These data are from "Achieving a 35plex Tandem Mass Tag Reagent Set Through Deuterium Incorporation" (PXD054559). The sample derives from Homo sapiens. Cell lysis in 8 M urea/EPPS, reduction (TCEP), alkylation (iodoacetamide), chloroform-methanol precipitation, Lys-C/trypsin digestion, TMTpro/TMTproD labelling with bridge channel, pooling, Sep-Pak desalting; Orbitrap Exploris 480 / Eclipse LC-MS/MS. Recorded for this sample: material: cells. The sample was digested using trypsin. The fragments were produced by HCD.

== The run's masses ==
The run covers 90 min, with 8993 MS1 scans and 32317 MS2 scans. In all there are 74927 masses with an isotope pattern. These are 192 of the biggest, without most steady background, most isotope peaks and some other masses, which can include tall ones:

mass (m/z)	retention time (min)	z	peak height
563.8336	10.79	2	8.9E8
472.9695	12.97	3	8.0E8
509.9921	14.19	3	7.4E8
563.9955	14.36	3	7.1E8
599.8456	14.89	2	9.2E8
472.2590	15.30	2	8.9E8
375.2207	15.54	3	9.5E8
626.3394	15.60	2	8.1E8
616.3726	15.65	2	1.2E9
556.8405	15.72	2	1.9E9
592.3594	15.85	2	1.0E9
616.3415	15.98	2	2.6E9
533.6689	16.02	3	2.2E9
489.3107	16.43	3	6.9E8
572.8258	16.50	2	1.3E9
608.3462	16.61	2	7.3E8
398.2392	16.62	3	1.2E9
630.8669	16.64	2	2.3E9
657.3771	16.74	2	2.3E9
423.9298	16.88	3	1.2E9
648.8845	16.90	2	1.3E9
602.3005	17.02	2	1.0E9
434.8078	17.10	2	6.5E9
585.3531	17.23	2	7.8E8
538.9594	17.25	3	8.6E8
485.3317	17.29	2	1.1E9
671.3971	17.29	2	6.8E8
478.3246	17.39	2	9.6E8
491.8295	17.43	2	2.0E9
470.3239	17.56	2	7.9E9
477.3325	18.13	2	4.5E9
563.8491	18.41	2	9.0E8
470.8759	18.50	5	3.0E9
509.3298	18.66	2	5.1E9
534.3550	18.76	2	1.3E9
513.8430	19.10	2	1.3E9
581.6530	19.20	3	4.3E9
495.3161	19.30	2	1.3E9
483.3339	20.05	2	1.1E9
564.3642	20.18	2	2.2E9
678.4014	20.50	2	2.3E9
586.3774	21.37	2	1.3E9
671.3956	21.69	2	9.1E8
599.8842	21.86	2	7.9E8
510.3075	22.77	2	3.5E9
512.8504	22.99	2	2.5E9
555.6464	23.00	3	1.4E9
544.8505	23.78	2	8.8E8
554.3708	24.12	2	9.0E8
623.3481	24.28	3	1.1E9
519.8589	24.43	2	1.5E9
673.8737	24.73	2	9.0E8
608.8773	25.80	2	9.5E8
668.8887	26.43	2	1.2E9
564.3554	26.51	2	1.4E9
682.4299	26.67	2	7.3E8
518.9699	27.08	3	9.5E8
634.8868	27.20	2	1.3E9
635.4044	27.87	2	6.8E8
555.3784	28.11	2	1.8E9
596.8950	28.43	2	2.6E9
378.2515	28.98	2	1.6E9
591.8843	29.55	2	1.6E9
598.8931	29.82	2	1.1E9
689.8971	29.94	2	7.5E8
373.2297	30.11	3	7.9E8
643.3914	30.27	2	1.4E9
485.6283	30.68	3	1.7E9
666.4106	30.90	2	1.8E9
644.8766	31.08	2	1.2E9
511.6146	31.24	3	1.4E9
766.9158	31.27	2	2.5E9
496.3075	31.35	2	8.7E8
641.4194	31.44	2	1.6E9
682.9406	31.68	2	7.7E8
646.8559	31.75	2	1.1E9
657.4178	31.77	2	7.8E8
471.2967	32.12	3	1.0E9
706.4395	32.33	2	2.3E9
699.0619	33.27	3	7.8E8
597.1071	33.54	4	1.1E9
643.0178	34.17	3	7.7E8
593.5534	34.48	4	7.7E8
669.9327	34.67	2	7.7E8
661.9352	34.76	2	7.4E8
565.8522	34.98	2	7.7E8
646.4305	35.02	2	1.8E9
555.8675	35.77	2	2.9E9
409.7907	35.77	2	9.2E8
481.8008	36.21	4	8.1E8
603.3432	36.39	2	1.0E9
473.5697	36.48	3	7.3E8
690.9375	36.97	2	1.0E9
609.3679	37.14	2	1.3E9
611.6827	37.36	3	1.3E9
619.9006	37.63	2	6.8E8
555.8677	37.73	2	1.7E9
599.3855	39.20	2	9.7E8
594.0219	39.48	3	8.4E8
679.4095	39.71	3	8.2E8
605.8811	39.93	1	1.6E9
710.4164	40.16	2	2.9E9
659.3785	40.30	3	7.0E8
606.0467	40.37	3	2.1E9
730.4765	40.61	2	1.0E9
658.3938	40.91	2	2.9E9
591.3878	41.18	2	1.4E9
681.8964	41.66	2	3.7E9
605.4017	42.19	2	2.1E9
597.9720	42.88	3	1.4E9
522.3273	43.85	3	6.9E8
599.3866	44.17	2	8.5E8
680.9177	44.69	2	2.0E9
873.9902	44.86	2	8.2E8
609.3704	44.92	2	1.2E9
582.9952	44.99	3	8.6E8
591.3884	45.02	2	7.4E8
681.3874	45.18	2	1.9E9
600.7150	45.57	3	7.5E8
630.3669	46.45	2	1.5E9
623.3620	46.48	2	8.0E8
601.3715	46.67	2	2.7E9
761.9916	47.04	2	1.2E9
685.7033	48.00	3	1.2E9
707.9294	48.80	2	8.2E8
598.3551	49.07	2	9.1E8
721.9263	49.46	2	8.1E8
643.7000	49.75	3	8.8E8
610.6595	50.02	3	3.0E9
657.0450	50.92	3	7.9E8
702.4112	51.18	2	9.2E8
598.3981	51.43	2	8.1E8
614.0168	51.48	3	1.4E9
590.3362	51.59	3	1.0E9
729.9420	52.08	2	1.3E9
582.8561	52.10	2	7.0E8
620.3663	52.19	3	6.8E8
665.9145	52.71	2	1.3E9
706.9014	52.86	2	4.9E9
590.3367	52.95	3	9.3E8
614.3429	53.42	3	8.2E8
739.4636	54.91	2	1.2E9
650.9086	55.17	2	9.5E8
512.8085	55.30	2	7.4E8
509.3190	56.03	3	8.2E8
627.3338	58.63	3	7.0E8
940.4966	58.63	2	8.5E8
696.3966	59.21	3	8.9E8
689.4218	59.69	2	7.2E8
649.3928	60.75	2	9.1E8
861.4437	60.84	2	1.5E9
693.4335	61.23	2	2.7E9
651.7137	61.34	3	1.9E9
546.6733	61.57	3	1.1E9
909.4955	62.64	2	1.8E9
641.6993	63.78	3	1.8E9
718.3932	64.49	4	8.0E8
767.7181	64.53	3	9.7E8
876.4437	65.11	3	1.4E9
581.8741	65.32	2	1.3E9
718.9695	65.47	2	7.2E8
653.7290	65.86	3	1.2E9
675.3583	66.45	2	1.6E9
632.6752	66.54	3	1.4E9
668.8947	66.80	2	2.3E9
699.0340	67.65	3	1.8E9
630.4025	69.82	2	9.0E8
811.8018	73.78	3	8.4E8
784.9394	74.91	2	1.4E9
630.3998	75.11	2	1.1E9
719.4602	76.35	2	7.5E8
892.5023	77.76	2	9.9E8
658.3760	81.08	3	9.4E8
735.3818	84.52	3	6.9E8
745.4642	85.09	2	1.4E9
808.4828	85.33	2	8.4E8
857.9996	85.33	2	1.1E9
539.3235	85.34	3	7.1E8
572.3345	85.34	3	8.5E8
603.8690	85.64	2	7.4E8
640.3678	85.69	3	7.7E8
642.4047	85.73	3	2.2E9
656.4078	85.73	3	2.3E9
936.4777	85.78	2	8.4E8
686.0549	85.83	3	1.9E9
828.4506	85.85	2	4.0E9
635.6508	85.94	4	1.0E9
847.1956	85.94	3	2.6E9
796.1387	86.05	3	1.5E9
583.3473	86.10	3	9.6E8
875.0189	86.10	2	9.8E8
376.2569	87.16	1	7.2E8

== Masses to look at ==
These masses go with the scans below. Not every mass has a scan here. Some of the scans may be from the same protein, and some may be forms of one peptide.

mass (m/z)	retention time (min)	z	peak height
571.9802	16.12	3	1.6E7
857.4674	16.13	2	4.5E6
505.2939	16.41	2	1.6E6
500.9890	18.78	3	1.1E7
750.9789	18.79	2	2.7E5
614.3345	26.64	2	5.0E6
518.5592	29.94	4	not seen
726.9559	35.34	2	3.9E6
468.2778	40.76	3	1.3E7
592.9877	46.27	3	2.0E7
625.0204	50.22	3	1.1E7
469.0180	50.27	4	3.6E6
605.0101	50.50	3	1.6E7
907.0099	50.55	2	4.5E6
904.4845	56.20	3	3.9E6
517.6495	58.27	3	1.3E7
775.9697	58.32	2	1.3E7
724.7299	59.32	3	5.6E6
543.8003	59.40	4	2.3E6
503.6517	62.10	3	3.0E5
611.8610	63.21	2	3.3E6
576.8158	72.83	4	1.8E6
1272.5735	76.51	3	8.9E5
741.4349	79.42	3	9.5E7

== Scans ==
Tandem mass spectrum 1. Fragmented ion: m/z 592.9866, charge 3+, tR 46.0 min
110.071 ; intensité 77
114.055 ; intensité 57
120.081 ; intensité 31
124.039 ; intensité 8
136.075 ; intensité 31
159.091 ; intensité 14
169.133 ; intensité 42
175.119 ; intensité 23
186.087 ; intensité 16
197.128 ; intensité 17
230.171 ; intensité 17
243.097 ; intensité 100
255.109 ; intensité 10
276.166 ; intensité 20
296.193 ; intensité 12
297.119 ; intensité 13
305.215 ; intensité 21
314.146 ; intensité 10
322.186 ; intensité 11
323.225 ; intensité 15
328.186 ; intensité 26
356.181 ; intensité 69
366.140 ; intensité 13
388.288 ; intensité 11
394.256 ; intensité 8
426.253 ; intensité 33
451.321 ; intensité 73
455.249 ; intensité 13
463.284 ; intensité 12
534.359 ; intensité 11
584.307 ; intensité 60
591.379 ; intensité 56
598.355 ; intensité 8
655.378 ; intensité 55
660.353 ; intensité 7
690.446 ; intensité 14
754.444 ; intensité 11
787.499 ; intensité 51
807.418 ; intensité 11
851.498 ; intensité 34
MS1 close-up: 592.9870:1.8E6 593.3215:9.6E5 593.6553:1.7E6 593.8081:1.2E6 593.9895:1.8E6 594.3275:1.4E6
Assignments: 451.321 = y1 +K(+304.21), 598.355 = y2 +M(+15.99), 655.378 = y3 +G, 754.444 = y4 +V, 851.498 = y5 +P, 426.253 = y5^2, 114.055 = b1 +(+42.01)-A, 243.097 = b2 +E, 356.181 = b3 +L, 455.249 = b4 +V, 534.359 = y2-64, 591.379 = y3-64, 690.446 = y4-64, 787.499 = y5-64, 394.256 = y5-64^2, 169.133 = internal-PV-28, 186.087 = internal-QG, 197.128 = internal-PV, 314.146 = internal-QGQ, 305.215 = tag ion
Sequence: (+42.01)-AELVQGQSAPVGM(+15.99)K(+304.21) (prob. 0.99)

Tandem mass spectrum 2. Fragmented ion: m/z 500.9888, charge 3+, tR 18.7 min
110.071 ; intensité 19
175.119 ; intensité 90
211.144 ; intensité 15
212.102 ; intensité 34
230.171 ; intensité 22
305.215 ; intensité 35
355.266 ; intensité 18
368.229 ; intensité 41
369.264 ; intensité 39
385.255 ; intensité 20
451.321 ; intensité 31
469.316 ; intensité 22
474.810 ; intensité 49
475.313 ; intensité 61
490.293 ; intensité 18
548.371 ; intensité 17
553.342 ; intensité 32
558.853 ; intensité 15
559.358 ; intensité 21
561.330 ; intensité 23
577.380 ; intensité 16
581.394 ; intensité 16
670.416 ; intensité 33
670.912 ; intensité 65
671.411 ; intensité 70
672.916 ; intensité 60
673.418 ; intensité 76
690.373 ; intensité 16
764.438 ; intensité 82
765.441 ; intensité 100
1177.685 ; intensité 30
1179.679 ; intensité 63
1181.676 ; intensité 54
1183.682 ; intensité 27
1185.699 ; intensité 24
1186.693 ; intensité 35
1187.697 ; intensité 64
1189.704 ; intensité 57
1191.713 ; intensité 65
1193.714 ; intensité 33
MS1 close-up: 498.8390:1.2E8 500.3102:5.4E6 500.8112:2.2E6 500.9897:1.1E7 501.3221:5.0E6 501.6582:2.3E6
Assignments: 175.119 = y1 +R, 385.255 = y3 +PL, 553.342 = y5 +PA, 764.438 = y7 +PN, 369.264 = b1^2 +(+304.21)-K(+304.21), 474.810 = b3^2 +PN, 558.853 = b5^2 +PA, 368.229 = y3-17, 305.215 = tag ion
Sequence: (+304.21)-K(+304.21)PNPAPLR (prob. 0.95)

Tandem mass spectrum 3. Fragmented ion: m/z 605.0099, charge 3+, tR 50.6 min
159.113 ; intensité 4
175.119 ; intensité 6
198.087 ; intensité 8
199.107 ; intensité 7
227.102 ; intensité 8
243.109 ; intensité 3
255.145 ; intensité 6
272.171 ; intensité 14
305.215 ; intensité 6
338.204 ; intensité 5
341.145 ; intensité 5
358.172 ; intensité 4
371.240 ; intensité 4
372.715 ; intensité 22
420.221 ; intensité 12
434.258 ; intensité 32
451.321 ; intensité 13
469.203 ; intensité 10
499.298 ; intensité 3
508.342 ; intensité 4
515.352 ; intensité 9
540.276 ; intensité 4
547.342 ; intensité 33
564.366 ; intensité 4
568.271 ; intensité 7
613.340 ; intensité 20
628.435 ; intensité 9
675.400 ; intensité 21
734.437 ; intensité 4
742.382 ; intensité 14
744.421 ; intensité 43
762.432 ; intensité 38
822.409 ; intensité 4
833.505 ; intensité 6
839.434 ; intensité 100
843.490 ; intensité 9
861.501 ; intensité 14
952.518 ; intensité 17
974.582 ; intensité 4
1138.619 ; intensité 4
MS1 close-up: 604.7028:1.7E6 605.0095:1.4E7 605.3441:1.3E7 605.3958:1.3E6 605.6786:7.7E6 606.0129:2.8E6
Assignments: 175.119 = y1 +R, 272.171 = y2 +P, 371.240 = y3 +V, 499.298 = y4 +Q, 613.340 = y5 +N, 742.382 = y6 +E, 839.434 = y7 +P, 420.221 = y7^2, 952.518 = y8 +L, 1138.619 = y10 +SV, 434.258 = b1 +(+304.21)-E, 547.342 = b2 +I, 675.400 = b3 +Q, 762.432 = b4 +S, 861.501 = b5 +V, 974.582 = b6 +L, 255.145 = y2-17, 822.409 = y7-17, 744.421 = b4-18, 843.490 = b5-18, 734.437 = a4, 833.505 = a5, 199.107 = internal-PE-28, 227.102 = internal-PE, 243.109 = internal-NQ, 341.145 = internal-PEN, 469.203 = internal-PENQ, 568.271 = internal-PENQV, 305.215 = tag ion
Sequence: (+304.21)-EIQSVLPENQVPR (prob. 0.99)

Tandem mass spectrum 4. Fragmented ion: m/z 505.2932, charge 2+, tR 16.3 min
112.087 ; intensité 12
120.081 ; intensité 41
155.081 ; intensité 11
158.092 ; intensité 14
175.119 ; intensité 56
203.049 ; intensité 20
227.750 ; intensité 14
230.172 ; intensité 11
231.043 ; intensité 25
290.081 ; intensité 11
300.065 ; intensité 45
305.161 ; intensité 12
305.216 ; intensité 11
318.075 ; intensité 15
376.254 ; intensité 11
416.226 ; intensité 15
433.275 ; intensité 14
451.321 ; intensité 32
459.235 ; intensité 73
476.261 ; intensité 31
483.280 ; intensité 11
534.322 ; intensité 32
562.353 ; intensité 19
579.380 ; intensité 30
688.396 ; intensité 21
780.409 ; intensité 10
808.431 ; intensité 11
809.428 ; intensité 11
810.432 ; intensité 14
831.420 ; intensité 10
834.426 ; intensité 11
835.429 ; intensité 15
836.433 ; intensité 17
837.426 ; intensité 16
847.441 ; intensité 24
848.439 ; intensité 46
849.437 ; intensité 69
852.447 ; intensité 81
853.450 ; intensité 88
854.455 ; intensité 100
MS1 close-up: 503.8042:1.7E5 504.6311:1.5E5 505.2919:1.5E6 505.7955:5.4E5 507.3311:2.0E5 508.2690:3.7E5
Assignments: 175.119 = y1 +R, 476.261 = y4 +PGF, 376.254 = b1 +(+304.21)-A, 433.275 = b2 +G, 534.322 = b3 +T, 688.396 = b5 +PG, 158.092 = y1-17, 305.161 = y2-17, 459.235 = y4-17, 112.087 = immonium R-17, 120.081 = immonium F, 305.216 = tag ion
Sequence: (+304.21)-AGTPGFR (prob. 0.80)

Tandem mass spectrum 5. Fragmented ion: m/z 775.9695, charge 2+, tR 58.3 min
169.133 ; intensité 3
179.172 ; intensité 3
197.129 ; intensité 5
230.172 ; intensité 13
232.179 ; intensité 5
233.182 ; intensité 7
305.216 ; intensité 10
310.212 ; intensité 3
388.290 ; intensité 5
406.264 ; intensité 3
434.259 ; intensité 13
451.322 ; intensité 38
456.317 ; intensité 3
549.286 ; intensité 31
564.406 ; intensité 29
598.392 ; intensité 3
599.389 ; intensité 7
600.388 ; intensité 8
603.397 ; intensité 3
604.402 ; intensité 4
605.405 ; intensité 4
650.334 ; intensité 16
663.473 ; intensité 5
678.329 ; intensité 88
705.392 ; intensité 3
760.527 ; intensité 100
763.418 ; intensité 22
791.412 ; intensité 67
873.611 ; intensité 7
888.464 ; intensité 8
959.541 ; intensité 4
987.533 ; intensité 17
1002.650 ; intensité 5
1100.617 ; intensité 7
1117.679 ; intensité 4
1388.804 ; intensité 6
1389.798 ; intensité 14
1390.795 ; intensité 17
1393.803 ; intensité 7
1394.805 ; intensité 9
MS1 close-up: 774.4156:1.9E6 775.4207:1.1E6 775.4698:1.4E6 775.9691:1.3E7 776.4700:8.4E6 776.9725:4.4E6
Assignments: 451.322 = y1 +K(+304.21), 564.406 = y2 +L, 663.473 = y3 +V, 760.527 = y4 +P, 873.611 = y5 +I, 1002.650 = y6 +E, 1117.679 = y7 +D, 434.259 = b1 +(+304.21)-E, 549.286 = b2 +D, 678.329 = b3 +E, 791.412 = b4 +I, 888.464 = b5 +P, 987.533 = b6 +V, 1100.617 = b7 +L, 406.264 = a1, 650.334 = a3, 763.418 = a4, 959.541 = a6, 169.133 = internal-PV-28, 197.129 = internal-PV, 310.212 = internal-IPV, 305.216 = tag ion
Sequence: (+304.21)-EDEIPVLK(+304.21) (prob. 0.99)

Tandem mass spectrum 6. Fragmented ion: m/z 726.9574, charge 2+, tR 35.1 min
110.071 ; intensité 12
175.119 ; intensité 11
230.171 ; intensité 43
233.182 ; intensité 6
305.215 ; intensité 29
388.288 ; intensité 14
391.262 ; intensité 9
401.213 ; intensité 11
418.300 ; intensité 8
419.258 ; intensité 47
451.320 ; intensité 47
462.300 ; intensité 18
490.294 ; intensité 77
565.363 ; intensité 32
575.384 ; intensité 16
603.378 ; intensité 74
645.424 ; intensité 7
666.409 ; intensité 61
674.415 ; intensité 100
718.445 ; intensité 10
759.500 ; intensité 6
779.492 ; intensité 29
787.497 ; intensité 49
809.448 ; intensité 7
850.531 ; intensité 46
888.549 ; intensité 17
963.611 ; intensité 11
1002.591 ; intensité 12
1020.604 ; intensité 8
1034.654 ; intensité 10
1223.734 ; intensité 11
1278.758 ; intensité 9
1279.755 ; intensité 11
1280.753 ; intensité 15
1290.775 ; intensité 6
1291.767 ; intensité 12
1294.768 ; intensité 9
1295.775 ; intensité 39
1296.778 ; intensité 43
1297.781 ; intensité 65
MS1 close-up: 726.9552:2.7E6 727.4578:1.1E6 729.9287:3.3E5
Assignments: 451.320 = y1 +K(+304.21), 565.363 = y2 +N, 666.409 = y3 +T, 779.492 = y4 +I, 850.531 = y5 +A, 963.611 = y6 +I, 1034.654 = y7 +A, 419.258 = b1 +(+304.21)-N, 490.294 = b2 +A, 603.378 = b3 +I, 674.415 = b4 +A, 787.497 = b5 +I, 888.549 = b6 +T, 1002.591 = b7 +N, 391.262 = a1, 462.300 = a2, 575.384 = a3, 759.500 = a5, 718.445 = precursor-17^2, 305.215 = tag ion
Sequence: (+304.21)-NAIAITNK(+304.21) (prob. 0.99)

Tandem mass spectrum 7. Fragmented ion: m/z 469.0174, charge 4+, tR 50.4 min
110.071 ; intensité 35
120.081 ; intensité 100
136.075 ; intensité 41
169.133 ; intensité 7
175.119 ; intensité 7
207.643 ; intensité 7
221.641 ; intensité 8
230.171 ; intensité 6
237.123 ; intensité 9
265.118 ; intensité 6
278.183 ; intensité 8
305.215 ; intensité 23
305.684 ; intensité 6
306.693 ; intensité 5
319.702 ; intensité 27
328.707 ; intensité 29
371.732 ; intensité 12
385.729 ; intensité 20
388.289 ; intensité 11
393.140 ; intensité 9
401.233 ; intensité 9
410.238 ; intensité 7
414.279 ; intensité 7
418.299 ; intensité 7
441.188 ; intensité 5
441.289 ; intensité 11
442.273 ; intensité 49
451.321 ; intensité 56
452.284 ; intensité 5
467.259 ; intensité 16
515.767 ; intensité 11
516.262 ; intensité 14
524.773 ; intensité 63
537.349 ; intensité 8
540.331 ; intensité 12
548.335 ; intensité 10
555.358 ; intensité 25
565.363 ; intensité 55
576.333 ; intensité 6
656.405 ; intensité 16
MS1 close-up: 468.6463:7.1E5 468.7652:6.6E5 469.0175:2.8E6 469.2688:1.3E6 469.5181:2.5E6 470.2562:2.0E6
Assignments: 451.321 = y1 +K(+304.21), 565.363 = y2 +N, 442.273 = b1 +(+304.21)-H, 221.641 = b1^2, 555.358 = b2 +L, 278.183 = b2^2, 656.405 = b3 +T, 328.707 = b3^2, 410.238 = b4^2 +Y, 467.259 = b5^2 +N, 524.773 = b6^2 +D, 548.335 = y2-17, 537.349 = b2-18, 319.702 = b3-18^2, 401.233 = b4-18^2, 515.767 = b6-18^2, 516.262 = b6-17^2, 414.279 = a1, 237.123 = internal-TY-28, 265.118 = internal-TY, 393.140 = internal-YND, 110.071 = immonium H, 120.081 = immonium F, 136.075 = immonium Y, 305.215 = tag ion
Sequence: (+304.21)-HLTYNDFINK(+304.21) (prob. 0.99)

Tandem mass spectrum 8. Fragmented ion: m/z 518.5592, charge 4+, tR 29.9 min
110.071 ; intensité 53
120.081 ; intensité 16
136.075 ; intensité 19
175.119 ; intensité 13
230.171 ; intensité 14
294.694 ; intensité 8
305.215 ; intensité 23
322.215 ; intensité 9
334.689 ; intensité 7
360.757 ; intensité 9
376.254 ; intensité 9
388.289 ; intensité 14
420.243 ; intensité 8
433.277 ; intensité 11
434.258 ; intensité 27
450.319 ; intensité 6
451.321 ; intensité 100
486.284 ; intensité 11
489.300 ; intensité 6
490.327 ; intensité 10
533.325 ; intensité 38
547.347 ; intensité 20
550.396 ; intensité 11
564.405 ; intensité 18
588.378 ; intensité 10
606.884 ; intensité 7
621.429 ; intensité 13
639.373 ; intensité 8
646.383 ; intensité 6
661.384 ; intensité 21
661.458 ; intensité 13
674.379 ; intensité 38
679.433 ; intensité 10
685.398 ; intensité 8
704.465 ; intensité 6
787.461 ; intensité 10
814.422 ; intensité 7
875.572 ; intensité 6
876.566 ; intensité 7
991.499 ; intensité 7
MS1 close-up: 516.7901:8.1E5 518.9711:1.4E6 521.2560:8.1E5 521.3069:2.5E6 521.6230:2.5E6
Assignments: 451.321 = y1 +K(+304.21), 588.378 = y2 +H, 294.694 = y2^2, 490.327 = b3^2 +(+304.21)-K(+304.21)LE, 547.347 = b4^2 +N, 685.398 = b6^2 +FE, 110.071 = immonium H, 120.081 = immonium F, 305.215 = tag ion
Sequence: (+304.21)-K(+304.21)LENFENHK(+304.21) (prob. 0.85)

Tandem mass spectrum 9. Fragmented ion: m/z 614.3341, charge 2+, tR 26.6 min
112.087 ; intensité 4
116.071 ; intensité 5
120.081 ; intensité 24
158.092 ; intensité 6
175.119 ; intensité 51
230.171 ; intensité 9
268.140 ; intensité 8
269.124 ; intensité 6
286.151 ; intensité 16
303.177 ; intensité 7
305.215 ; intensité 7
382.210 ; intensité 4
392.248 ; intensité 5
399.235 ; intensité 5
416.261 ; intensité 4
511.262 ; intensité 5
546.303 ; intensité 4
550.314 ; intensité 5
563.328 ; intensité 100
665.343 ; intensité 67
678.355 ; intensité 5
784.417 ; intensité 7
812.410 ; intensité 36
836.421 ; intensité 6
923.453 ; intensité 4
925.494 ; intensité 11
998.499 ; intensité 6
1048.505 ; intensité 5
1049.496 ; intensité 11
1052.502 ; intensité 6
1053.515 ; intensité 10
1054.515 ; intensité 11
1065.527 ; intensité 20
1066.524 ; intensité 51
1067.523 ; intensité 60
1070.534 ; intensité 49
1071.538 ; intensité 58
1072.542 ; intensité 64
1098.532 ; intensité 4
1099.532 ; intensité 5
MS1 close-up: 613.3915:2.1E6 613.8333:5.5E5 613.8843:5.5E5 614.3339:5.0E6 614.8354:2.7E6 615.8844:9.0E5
Assignments: 175.119 = y1 +R, 303.177 = y2 +Q, 416.261 = y3 +L, 563.328 = y4 +F, 678.355 = y5 +D, 836.421 = y7 +SA, 392.248 = b1 +(+304.21)-S, 550.314 = b3 +SA, 665.343 = b4 +D, 812.410 = b5 +F, 925.494 = b6 +L, 158.092 = y1-17, 286.151 = y2-17, 399.235 = y3-17, 546.303 = y4-17, 784.417 = a5, 112.087 = immonium R-17, 120.081 = immonium F, 305.215 = tag ion
Sequence: (+304.21)-SSADFLQR (prob. 0.99)

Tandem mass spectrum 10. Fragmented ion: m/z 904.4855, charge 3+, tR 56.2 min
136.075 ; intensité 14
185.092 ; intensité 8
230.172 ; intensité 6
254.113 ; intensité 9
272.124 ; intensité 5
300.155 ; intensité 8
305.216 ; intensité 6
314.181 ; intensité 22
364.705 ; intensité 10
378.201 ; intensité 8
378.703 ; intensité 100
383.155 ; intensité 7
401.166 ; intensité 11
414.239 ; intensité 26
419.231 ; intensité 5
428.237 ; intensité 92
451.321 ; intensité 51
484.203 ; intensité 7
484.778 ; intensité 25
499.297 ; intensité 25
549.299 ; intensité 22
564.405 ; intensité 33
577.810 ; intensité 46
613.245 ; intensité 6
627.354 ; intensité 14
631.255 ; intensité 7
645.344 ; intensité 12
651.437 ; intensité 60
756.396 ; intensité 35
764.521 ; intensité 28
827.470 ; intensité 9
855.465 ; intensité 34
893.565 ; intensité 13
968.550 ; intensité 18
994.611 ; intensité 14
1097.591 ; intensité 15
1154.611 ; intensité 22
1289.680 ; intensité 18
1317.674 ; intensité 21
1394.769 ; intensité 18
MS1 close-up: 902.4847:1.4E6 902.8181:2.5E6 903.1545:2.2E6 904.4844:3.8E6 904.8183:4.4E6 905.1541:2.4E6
Assignments: 451.321 = y1 +K(+304.21), 564.405 = y2 +L, 651.437 = y3 +S, 764.521 = y4 +L, 893.565 = y5 +E, 994.611 = y6 +T, 1394.769 = y10, 499.297 = b2 +(+304.21)-GH, 627.354 = b3 +Q, 314.181 = b3^2, 756.396 = b4 +E, 378.703 = b4^2, 855.465 = b5 +V, 428.237 = b5^2, 968.550 = b6 +L, 484.778 = b6^2, 1097.591 = b7 +E, 549.299 = b7^2, 1154.611 = b8 +G, 577.810 = b8^2, 1317.674 = b9 +Y, 419.231 = b5-18^2, 827.470 = a5, 1289.680 = a9, 185.092 = internal-PS, 254.113 = internal-PSS-18, 272.124 = internal-PSS, 300.155 = internal-LEG, 401.166 = internal-PSSE, 631.255 = internal-PSSETE, 136.075 = immonium Y, 305.216 = tag ion
Sequence: (+304.21)-GHQEVLEGYPSSETELSLK(+304.21) (prob. 0.99)

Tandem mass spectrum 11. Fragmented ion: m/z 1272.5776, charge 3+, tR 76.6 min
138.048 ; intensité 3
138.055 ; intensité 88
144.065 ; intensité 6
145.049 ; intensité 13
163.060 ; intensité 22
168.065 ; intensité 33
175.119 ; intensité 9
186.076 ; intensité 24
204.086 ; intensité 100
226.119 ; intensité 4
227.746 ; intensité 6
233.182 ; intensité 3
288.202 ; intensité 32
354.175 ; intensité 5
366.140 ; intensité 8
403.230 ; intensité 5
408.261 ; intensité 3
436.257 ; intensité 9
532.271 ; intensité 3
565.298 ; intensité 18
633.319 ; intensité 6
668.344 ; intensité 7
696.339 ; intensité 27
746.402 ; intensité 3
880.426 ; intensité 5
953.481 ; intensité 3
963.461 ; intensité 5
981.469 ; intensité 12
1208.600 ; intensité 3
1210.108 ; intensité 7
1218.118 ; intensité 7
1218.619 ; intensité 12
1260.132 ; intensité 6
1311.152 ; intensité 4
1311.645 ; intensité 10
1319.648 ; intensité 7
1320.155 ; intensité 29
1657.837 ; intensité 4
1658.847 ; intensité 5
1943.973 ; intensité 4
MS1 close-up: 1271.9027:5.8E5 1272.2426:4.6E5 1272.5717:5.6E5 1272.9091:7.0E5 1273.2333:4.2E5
Assignments: 175.119 = y1 +R, 288.202 = y2 +I, 403.230 = y3 +D, 532.271 = y4 +E, 633.319 = y5 +T, 746.402 = y6 +L, 436.257 = b1 +(+304.21)-M, 565.298 = b2 +E, 696.339 = b3 +M, 880.426 = b5 +PS, 981.469 = b6 +T, 963.461 = b6-18, 408.261 = a1, 668.344 = a3, 953.481 = a6, 138.055 = ox HexNAc fragment, 144.065 = ox HexNAc fragment, 168.065 = ox HexNAc-2H2O, 186.076 = ox HexNAc-H2O, 204.086 = ox HexNAc, 366.140 = ox HexHexNAc, 1218.118 = Y0^2, 1319.648 = Y1^2, 226.119 = internal-PQ, 354.175 = internal-PQQ, 1218.619 = Y0^2 iso1, 1320.155 = Y1^2 iso1
Sequence: (+304.21)-MEMPSTPQQLQN(+1378.48)LTEDIR with an M+2 precursor (prob. 0.90)

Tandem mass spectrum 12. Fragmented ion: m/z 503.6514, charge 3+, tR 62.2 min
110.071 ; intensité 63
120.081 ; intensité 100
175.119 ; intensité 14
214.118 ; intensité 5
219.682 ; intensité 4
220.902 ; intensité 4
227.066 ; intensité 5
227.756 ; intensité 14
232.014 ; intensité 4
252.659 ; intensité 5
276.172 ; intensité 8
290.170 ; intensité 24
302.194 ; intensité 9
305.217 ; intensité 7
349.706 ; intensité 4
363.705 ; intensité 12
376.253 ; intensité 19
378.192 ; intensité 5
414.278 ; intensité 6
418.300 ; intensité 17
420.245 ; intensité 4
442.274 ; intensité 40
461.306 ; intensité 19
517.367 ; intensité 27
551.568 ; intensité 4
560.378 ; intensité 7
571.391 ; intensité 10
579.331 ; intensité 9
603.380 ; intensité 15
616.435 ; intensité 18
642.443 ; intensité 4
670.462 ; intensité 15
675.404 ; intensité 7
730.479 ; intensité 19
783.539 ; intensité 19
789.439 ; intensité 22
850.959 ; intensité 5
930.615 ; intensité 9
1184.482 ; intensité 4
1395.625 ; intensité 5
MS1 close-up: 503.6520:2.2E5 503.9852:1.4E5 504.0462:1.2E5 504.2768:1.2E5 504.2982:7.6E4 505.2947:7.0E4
Assignments: 175.119 = y1 +R, 571.391 = y5, 670.462 = y6 +V, 783.539 = y7 +L, 930.615 = y8 +F, 442.274 = b1 +(+304.21)-H, 579.331 = b2 +H, 290.170 = b2^2, 363.705 = b3^2 +F, 420.245 = b4^2 +L, 414.278 = a1, 110.071 = immonium H, 120.081 = immonium F, 305.217 = tag ion
Sequence: (+304.21)-HHFLVGLLLR (prob. 0.99)

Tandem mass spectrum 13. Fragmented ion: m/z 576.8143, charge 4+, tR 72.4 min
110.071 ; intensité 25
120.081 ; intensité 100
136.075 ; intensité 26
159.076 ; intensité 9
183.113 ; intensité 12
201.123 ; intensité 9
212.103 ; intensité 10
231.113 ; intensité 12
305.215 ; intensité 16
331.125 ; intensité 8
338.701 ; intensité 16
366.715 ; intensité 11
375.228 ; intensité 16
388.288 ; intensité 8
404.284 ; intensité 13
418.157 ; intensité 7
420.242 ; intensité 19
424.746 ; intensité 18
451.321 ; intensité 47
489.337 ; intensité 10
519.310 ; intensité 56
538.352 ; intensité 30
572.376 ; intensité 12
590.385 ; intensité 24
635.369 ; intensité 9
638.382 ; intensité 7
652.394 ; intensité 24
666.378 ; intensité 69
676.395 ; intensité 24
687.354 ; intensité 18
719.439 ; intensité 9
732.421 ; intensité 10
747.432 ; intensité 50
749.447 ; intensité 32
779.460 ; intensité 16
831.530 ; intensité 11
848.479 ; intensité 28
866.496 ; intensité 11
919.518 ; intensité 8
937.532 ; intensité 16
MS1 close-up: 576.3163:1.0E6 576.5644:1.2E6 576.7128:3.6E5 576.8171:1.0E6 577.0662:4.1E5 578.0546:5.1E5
Assignments: 451.321 = y1 +K(+304.21), 538.352 = y2 +S, 652.394 = y3 +N, 749.447 = y4 +P, 375.228 = y4^2, 420.242 = b1 +(+304.21)-D, 519.310 = b2 +V, 666.378 = b3 +F, 779.460 = b4 +L, 866.496 = b5 +S, 937.532 = b6 +A, 635.369 = y3-17, 732.421 = y4-17, 366.715 = y4-17^2, 848.479 = b5-18, 919.518 = b6-18, 638.382 = a3, 159.076 = internal-SA, 183.113 = internal-LS-18, 201.123 = internal-LS, 212.103 = internal-PN, 331.125 = internal-SGAD, 120.081 = immonium F, 305.215 = tag ion
Sequence: (+304.21)-DVFLSAISSGADSPNSK(+304.21) with an M+1 precursor (prob. 0.99)

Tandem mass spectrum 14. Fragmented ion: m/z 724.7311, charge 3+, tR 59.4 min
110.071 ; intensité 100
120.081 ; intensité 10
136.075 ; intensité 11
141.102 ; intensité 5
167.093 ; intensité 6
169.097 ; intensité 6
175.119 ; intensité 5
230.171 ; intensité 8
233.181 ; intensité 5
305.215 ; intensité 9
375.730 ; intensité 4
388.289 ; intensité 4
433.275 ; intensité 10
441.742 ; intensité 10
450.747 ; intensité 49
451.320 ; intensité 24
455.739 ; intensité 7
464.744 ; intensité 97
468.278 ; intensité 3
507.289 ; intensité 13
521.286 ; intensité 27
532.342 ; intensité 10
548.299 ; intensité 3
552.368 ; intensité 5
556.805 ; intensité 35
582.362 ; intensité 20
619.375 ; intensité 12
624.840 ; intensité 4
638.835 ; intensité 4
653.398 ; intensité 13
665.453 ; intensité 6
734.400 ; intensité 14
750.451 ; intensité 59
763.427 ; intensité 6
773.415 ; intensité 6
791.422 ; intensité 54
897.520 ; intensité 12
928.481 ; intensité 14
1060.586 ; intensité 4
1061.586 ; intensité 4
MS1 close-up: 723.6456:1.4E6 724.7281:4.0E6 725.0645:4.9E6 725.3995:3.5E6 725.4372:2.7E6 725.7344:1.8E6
Assignments: 451.320 = y1 +K(+304.21), 582.362 = y2 +M, 653.398 = y3 +A, 750.451 = y4 +P, 375.730 = y4^2, 897.520 = y5 +F, 1060.586 = y6 +Y, 433.275 = b1 +(+304.21)-Q, 532.342 = b2 +V, 619.375 = b3 +S, 734.400 = b4 +N(+0.98), 791.422 = b5 +G, 928.481 = b6 +H, 464.744 = b6^2, 521.286 = b7^2 +I, 556.805 = b8^2 +A, 773.415 = b5-18, 455.739 = b6-18^2, 763.427 = a5, 141.102 = internal-PA-28, 169.097 = internal-PA, 110.071 = immonium H, 120.081 = immonium F, 136.075 = immonium Y, 305.215 = tag ion, 1061.586 = y6 iso1
Sequence: (+304.21)-QVSN(+0.98)GHIAYFPAMK(+304.21) (prob. 0.99)

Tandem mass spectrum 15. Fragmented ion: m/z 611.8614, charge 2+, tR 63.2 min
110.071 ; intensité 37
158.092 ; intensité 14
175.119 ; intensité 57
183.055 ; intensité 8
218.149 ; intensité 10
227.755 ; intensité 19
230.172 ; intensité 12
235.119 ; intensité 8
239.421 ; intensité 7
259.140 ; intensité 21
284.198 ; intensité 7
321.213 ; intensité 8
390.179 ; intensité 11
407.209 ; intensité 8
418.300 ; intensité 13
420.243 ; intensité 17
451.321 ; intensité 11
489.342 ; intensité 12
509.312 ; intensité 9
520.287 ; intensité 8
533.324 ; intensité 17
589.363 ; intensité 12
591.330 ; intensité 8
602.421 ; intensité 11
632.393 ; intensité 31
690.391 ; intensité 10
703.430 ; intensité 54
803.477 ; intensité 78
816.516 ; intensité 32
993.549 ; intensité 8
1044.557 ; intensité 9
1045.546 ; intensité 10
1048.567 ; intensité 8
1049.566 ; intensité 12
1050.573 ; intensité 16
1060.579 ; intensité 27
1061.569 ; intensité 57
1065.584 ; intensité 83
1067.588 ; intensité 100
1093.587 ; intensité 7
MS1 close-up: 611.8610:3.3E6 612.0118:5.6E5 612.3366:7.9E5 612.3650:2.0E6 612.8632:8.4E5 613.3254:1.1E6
Assignments: 175.119 = y1 +R, 407.209 = y3 +MT, 520.287 = y4 +L, 591.330 = y5 +A, 690.391 = y6 +V, 803.477 = y7 +I, 420.243 = b1 +(+304.21)-D, 533.324 = b2 +I, 632.393 = b3 +V, 703.430 = b4 +A, 816.516 = b5 +L, 158.092 = y1-17, 259.140 = y2-17, 390.179 = y3-17, 284.198 = internal-IVA
Sequence: (+304.21)-DIVALMTR (prob. 0.99)

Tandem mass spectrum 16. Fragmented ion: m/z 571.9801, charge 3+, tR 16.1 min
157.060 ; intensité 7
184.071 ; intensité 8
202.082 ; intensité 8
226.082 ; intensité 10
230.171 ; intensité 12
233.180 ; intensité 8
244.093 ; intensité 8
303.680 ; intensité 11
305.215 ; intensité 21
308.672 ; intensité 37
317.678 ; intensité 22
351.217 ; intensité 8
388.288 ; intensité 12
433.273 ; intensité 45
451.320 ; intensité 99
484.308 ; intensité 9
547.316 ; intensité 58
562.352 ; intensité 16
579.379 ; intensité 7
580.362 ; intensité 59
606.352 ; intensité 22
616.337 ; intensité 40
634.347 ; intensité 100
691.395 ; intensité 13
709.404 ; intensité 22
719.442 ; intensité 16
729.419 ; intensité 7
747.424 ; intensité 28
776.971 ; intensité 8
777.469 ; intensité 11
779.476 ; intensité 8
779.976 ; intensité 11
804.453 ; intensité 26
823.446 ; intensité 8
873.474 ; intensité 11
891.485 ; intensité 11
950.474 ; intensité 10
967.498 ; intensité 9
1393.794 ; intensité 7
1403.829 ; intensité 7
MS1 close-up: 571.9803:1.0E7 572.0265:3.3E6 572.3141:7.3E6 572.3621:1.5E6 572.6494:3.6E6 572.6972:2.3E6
Assignments: 451.320 = y1 +K(+304.21), 580.362 = y2 +E, 709.404 = y3 +E, 823.446 = y4 +N, 967.498 = y6 +GS, 433.273 = b1 +(+304.21)-Q, 547.316 = b2 +N, 634.347 = b3 +S, 747.424 = b4 +L, 804.453 = b5 +G, 891.485 = b6 +S, 562.352 = y2-18, 691.395 = y3-18, 950.474 = y6-17, 616.337 = b3-18, 729.419 = b4-18, 873.474 = b6-18, 606.352 = a3, 719.442 = a4, 184.071 = internal-NS-18, 202.082 = internal-NS, 226.082 = internal-NE-18, 244.093 = internal-NE, 305.215 = tag ion
Sequence: (+304.21)-QNSLGSNEEK(+304.21) (prob. 0.99)

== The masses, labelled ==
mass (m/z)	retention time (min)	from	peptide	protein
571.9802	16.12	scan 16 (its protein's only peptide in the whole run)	(+304.21)-QNSLGSNEEK(+304.21)	WBP4 (rests on one peptide)
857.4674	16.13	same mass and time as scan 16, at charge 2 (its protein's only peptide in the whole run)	(+304.21)-QNSLGSNEEK(+304.21)	WBP4 (rests on one peptide)
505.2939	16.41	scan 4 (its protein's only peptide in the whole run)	(+304.21)-AGTPGFR (uncertain)	CDC7, if the peptide is right (rests on one peptide)
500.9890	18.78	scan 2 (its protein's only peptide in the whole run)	(+304.21)-K(+304.21)PNPAPLR	TDRD7 (rests on one peptide)
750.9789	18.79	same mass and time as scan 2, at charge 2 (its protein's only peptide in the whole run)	(+304.21)-K(+304.21)PNPAPLR	TDRD7 (rests on one peptide)
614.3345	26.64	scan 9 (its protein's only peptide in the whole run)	(+304.21)-SSADFLQR	NOTCH3 (rests on one peptide)
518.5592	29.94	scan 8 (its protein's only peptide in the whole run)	(+304.21)-K(+304.21)LENFENHK(+304.21)	HIVEP1 (rests on one peptide)
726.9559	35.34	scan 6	(+304.21)-NAIAITNK(+304.21)	SMAP1 (or a close relative)
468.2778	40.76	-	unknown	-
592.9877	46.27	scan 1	(+42.01)-AELVQGQSAPVGM(+15.99)K(+304.21)	FUBP3
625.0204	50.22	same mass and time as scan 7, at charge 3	(+304.21)-HLTYNDFINK(+304.21)	TOP2B
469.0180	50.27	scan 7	(+304.21)-HLTYNDFINK(+304.21)	TOP2B
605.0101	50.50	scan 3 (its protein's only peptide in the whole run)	(+304.21)-EIQSVLPENQVPR	CYP24A1 (rests on one peptide)
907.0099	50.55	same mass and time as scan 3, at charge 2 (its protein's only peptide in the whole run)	(+304.21)-EIQSVLPENQVPR	CYP24A1 (rests on one peptide)
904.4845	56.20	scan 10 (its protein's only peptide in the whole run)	(+304.21)-GHQEVLEGYPSSETELSLK(+304.21)	ANKRD50 (rests on one peptide)
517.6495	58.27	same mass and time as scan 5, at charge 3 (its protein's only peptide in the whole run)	(+304.21)-EDEIPVLK(+304.21)	EIF5B (rests on one peptide)
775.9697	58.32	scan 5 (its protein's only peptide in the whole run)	(+304.21)-EDEIPVLK(+304.21)	EIF5B (rests on one peptide)
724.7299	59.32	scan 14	(+304.21)-QVSN(+0.98)GHIAYFPAMK(+304.21)	NCKAP1
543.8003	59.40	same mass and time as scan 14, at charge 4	(+304.21)-QVSN(+0.98)GHIAYFPAMK(+304.21)	NCKAP1
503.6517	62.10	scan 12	(+304.21)-HHFLVGLLLR	DOCK11
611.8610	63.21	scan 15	(+304.21)-DIVALMTR	TOP2B
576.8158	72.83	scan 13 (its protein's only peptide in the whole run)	(+304.21)-DVFLSAISSGADSPNSK(+304.21) with an M+1 precursor	TDRD7 (rests on one peptide)
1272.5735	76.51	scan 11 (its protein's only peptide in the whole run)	(+304.21)-MEMPSTPQQLQN(+1378.48)LTEDIR with an M+2 precursor	LAMB1 (rests on one peptide)
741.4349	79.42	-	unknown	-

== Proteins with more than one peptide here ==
- Scans 2 and 13: 2 peptides of Tudor domain-containing protein 7 (TDRD7, Q8NHU6). These scans cover residues 137-144 and 847-863 of its 1098 residues.
- Scans 7 and 15: 2 peptides of DNA topoisomerase 2-beta (TOP2B, Q02880). These scans cover residues 255-262 and 713-722 of its 1626 residues.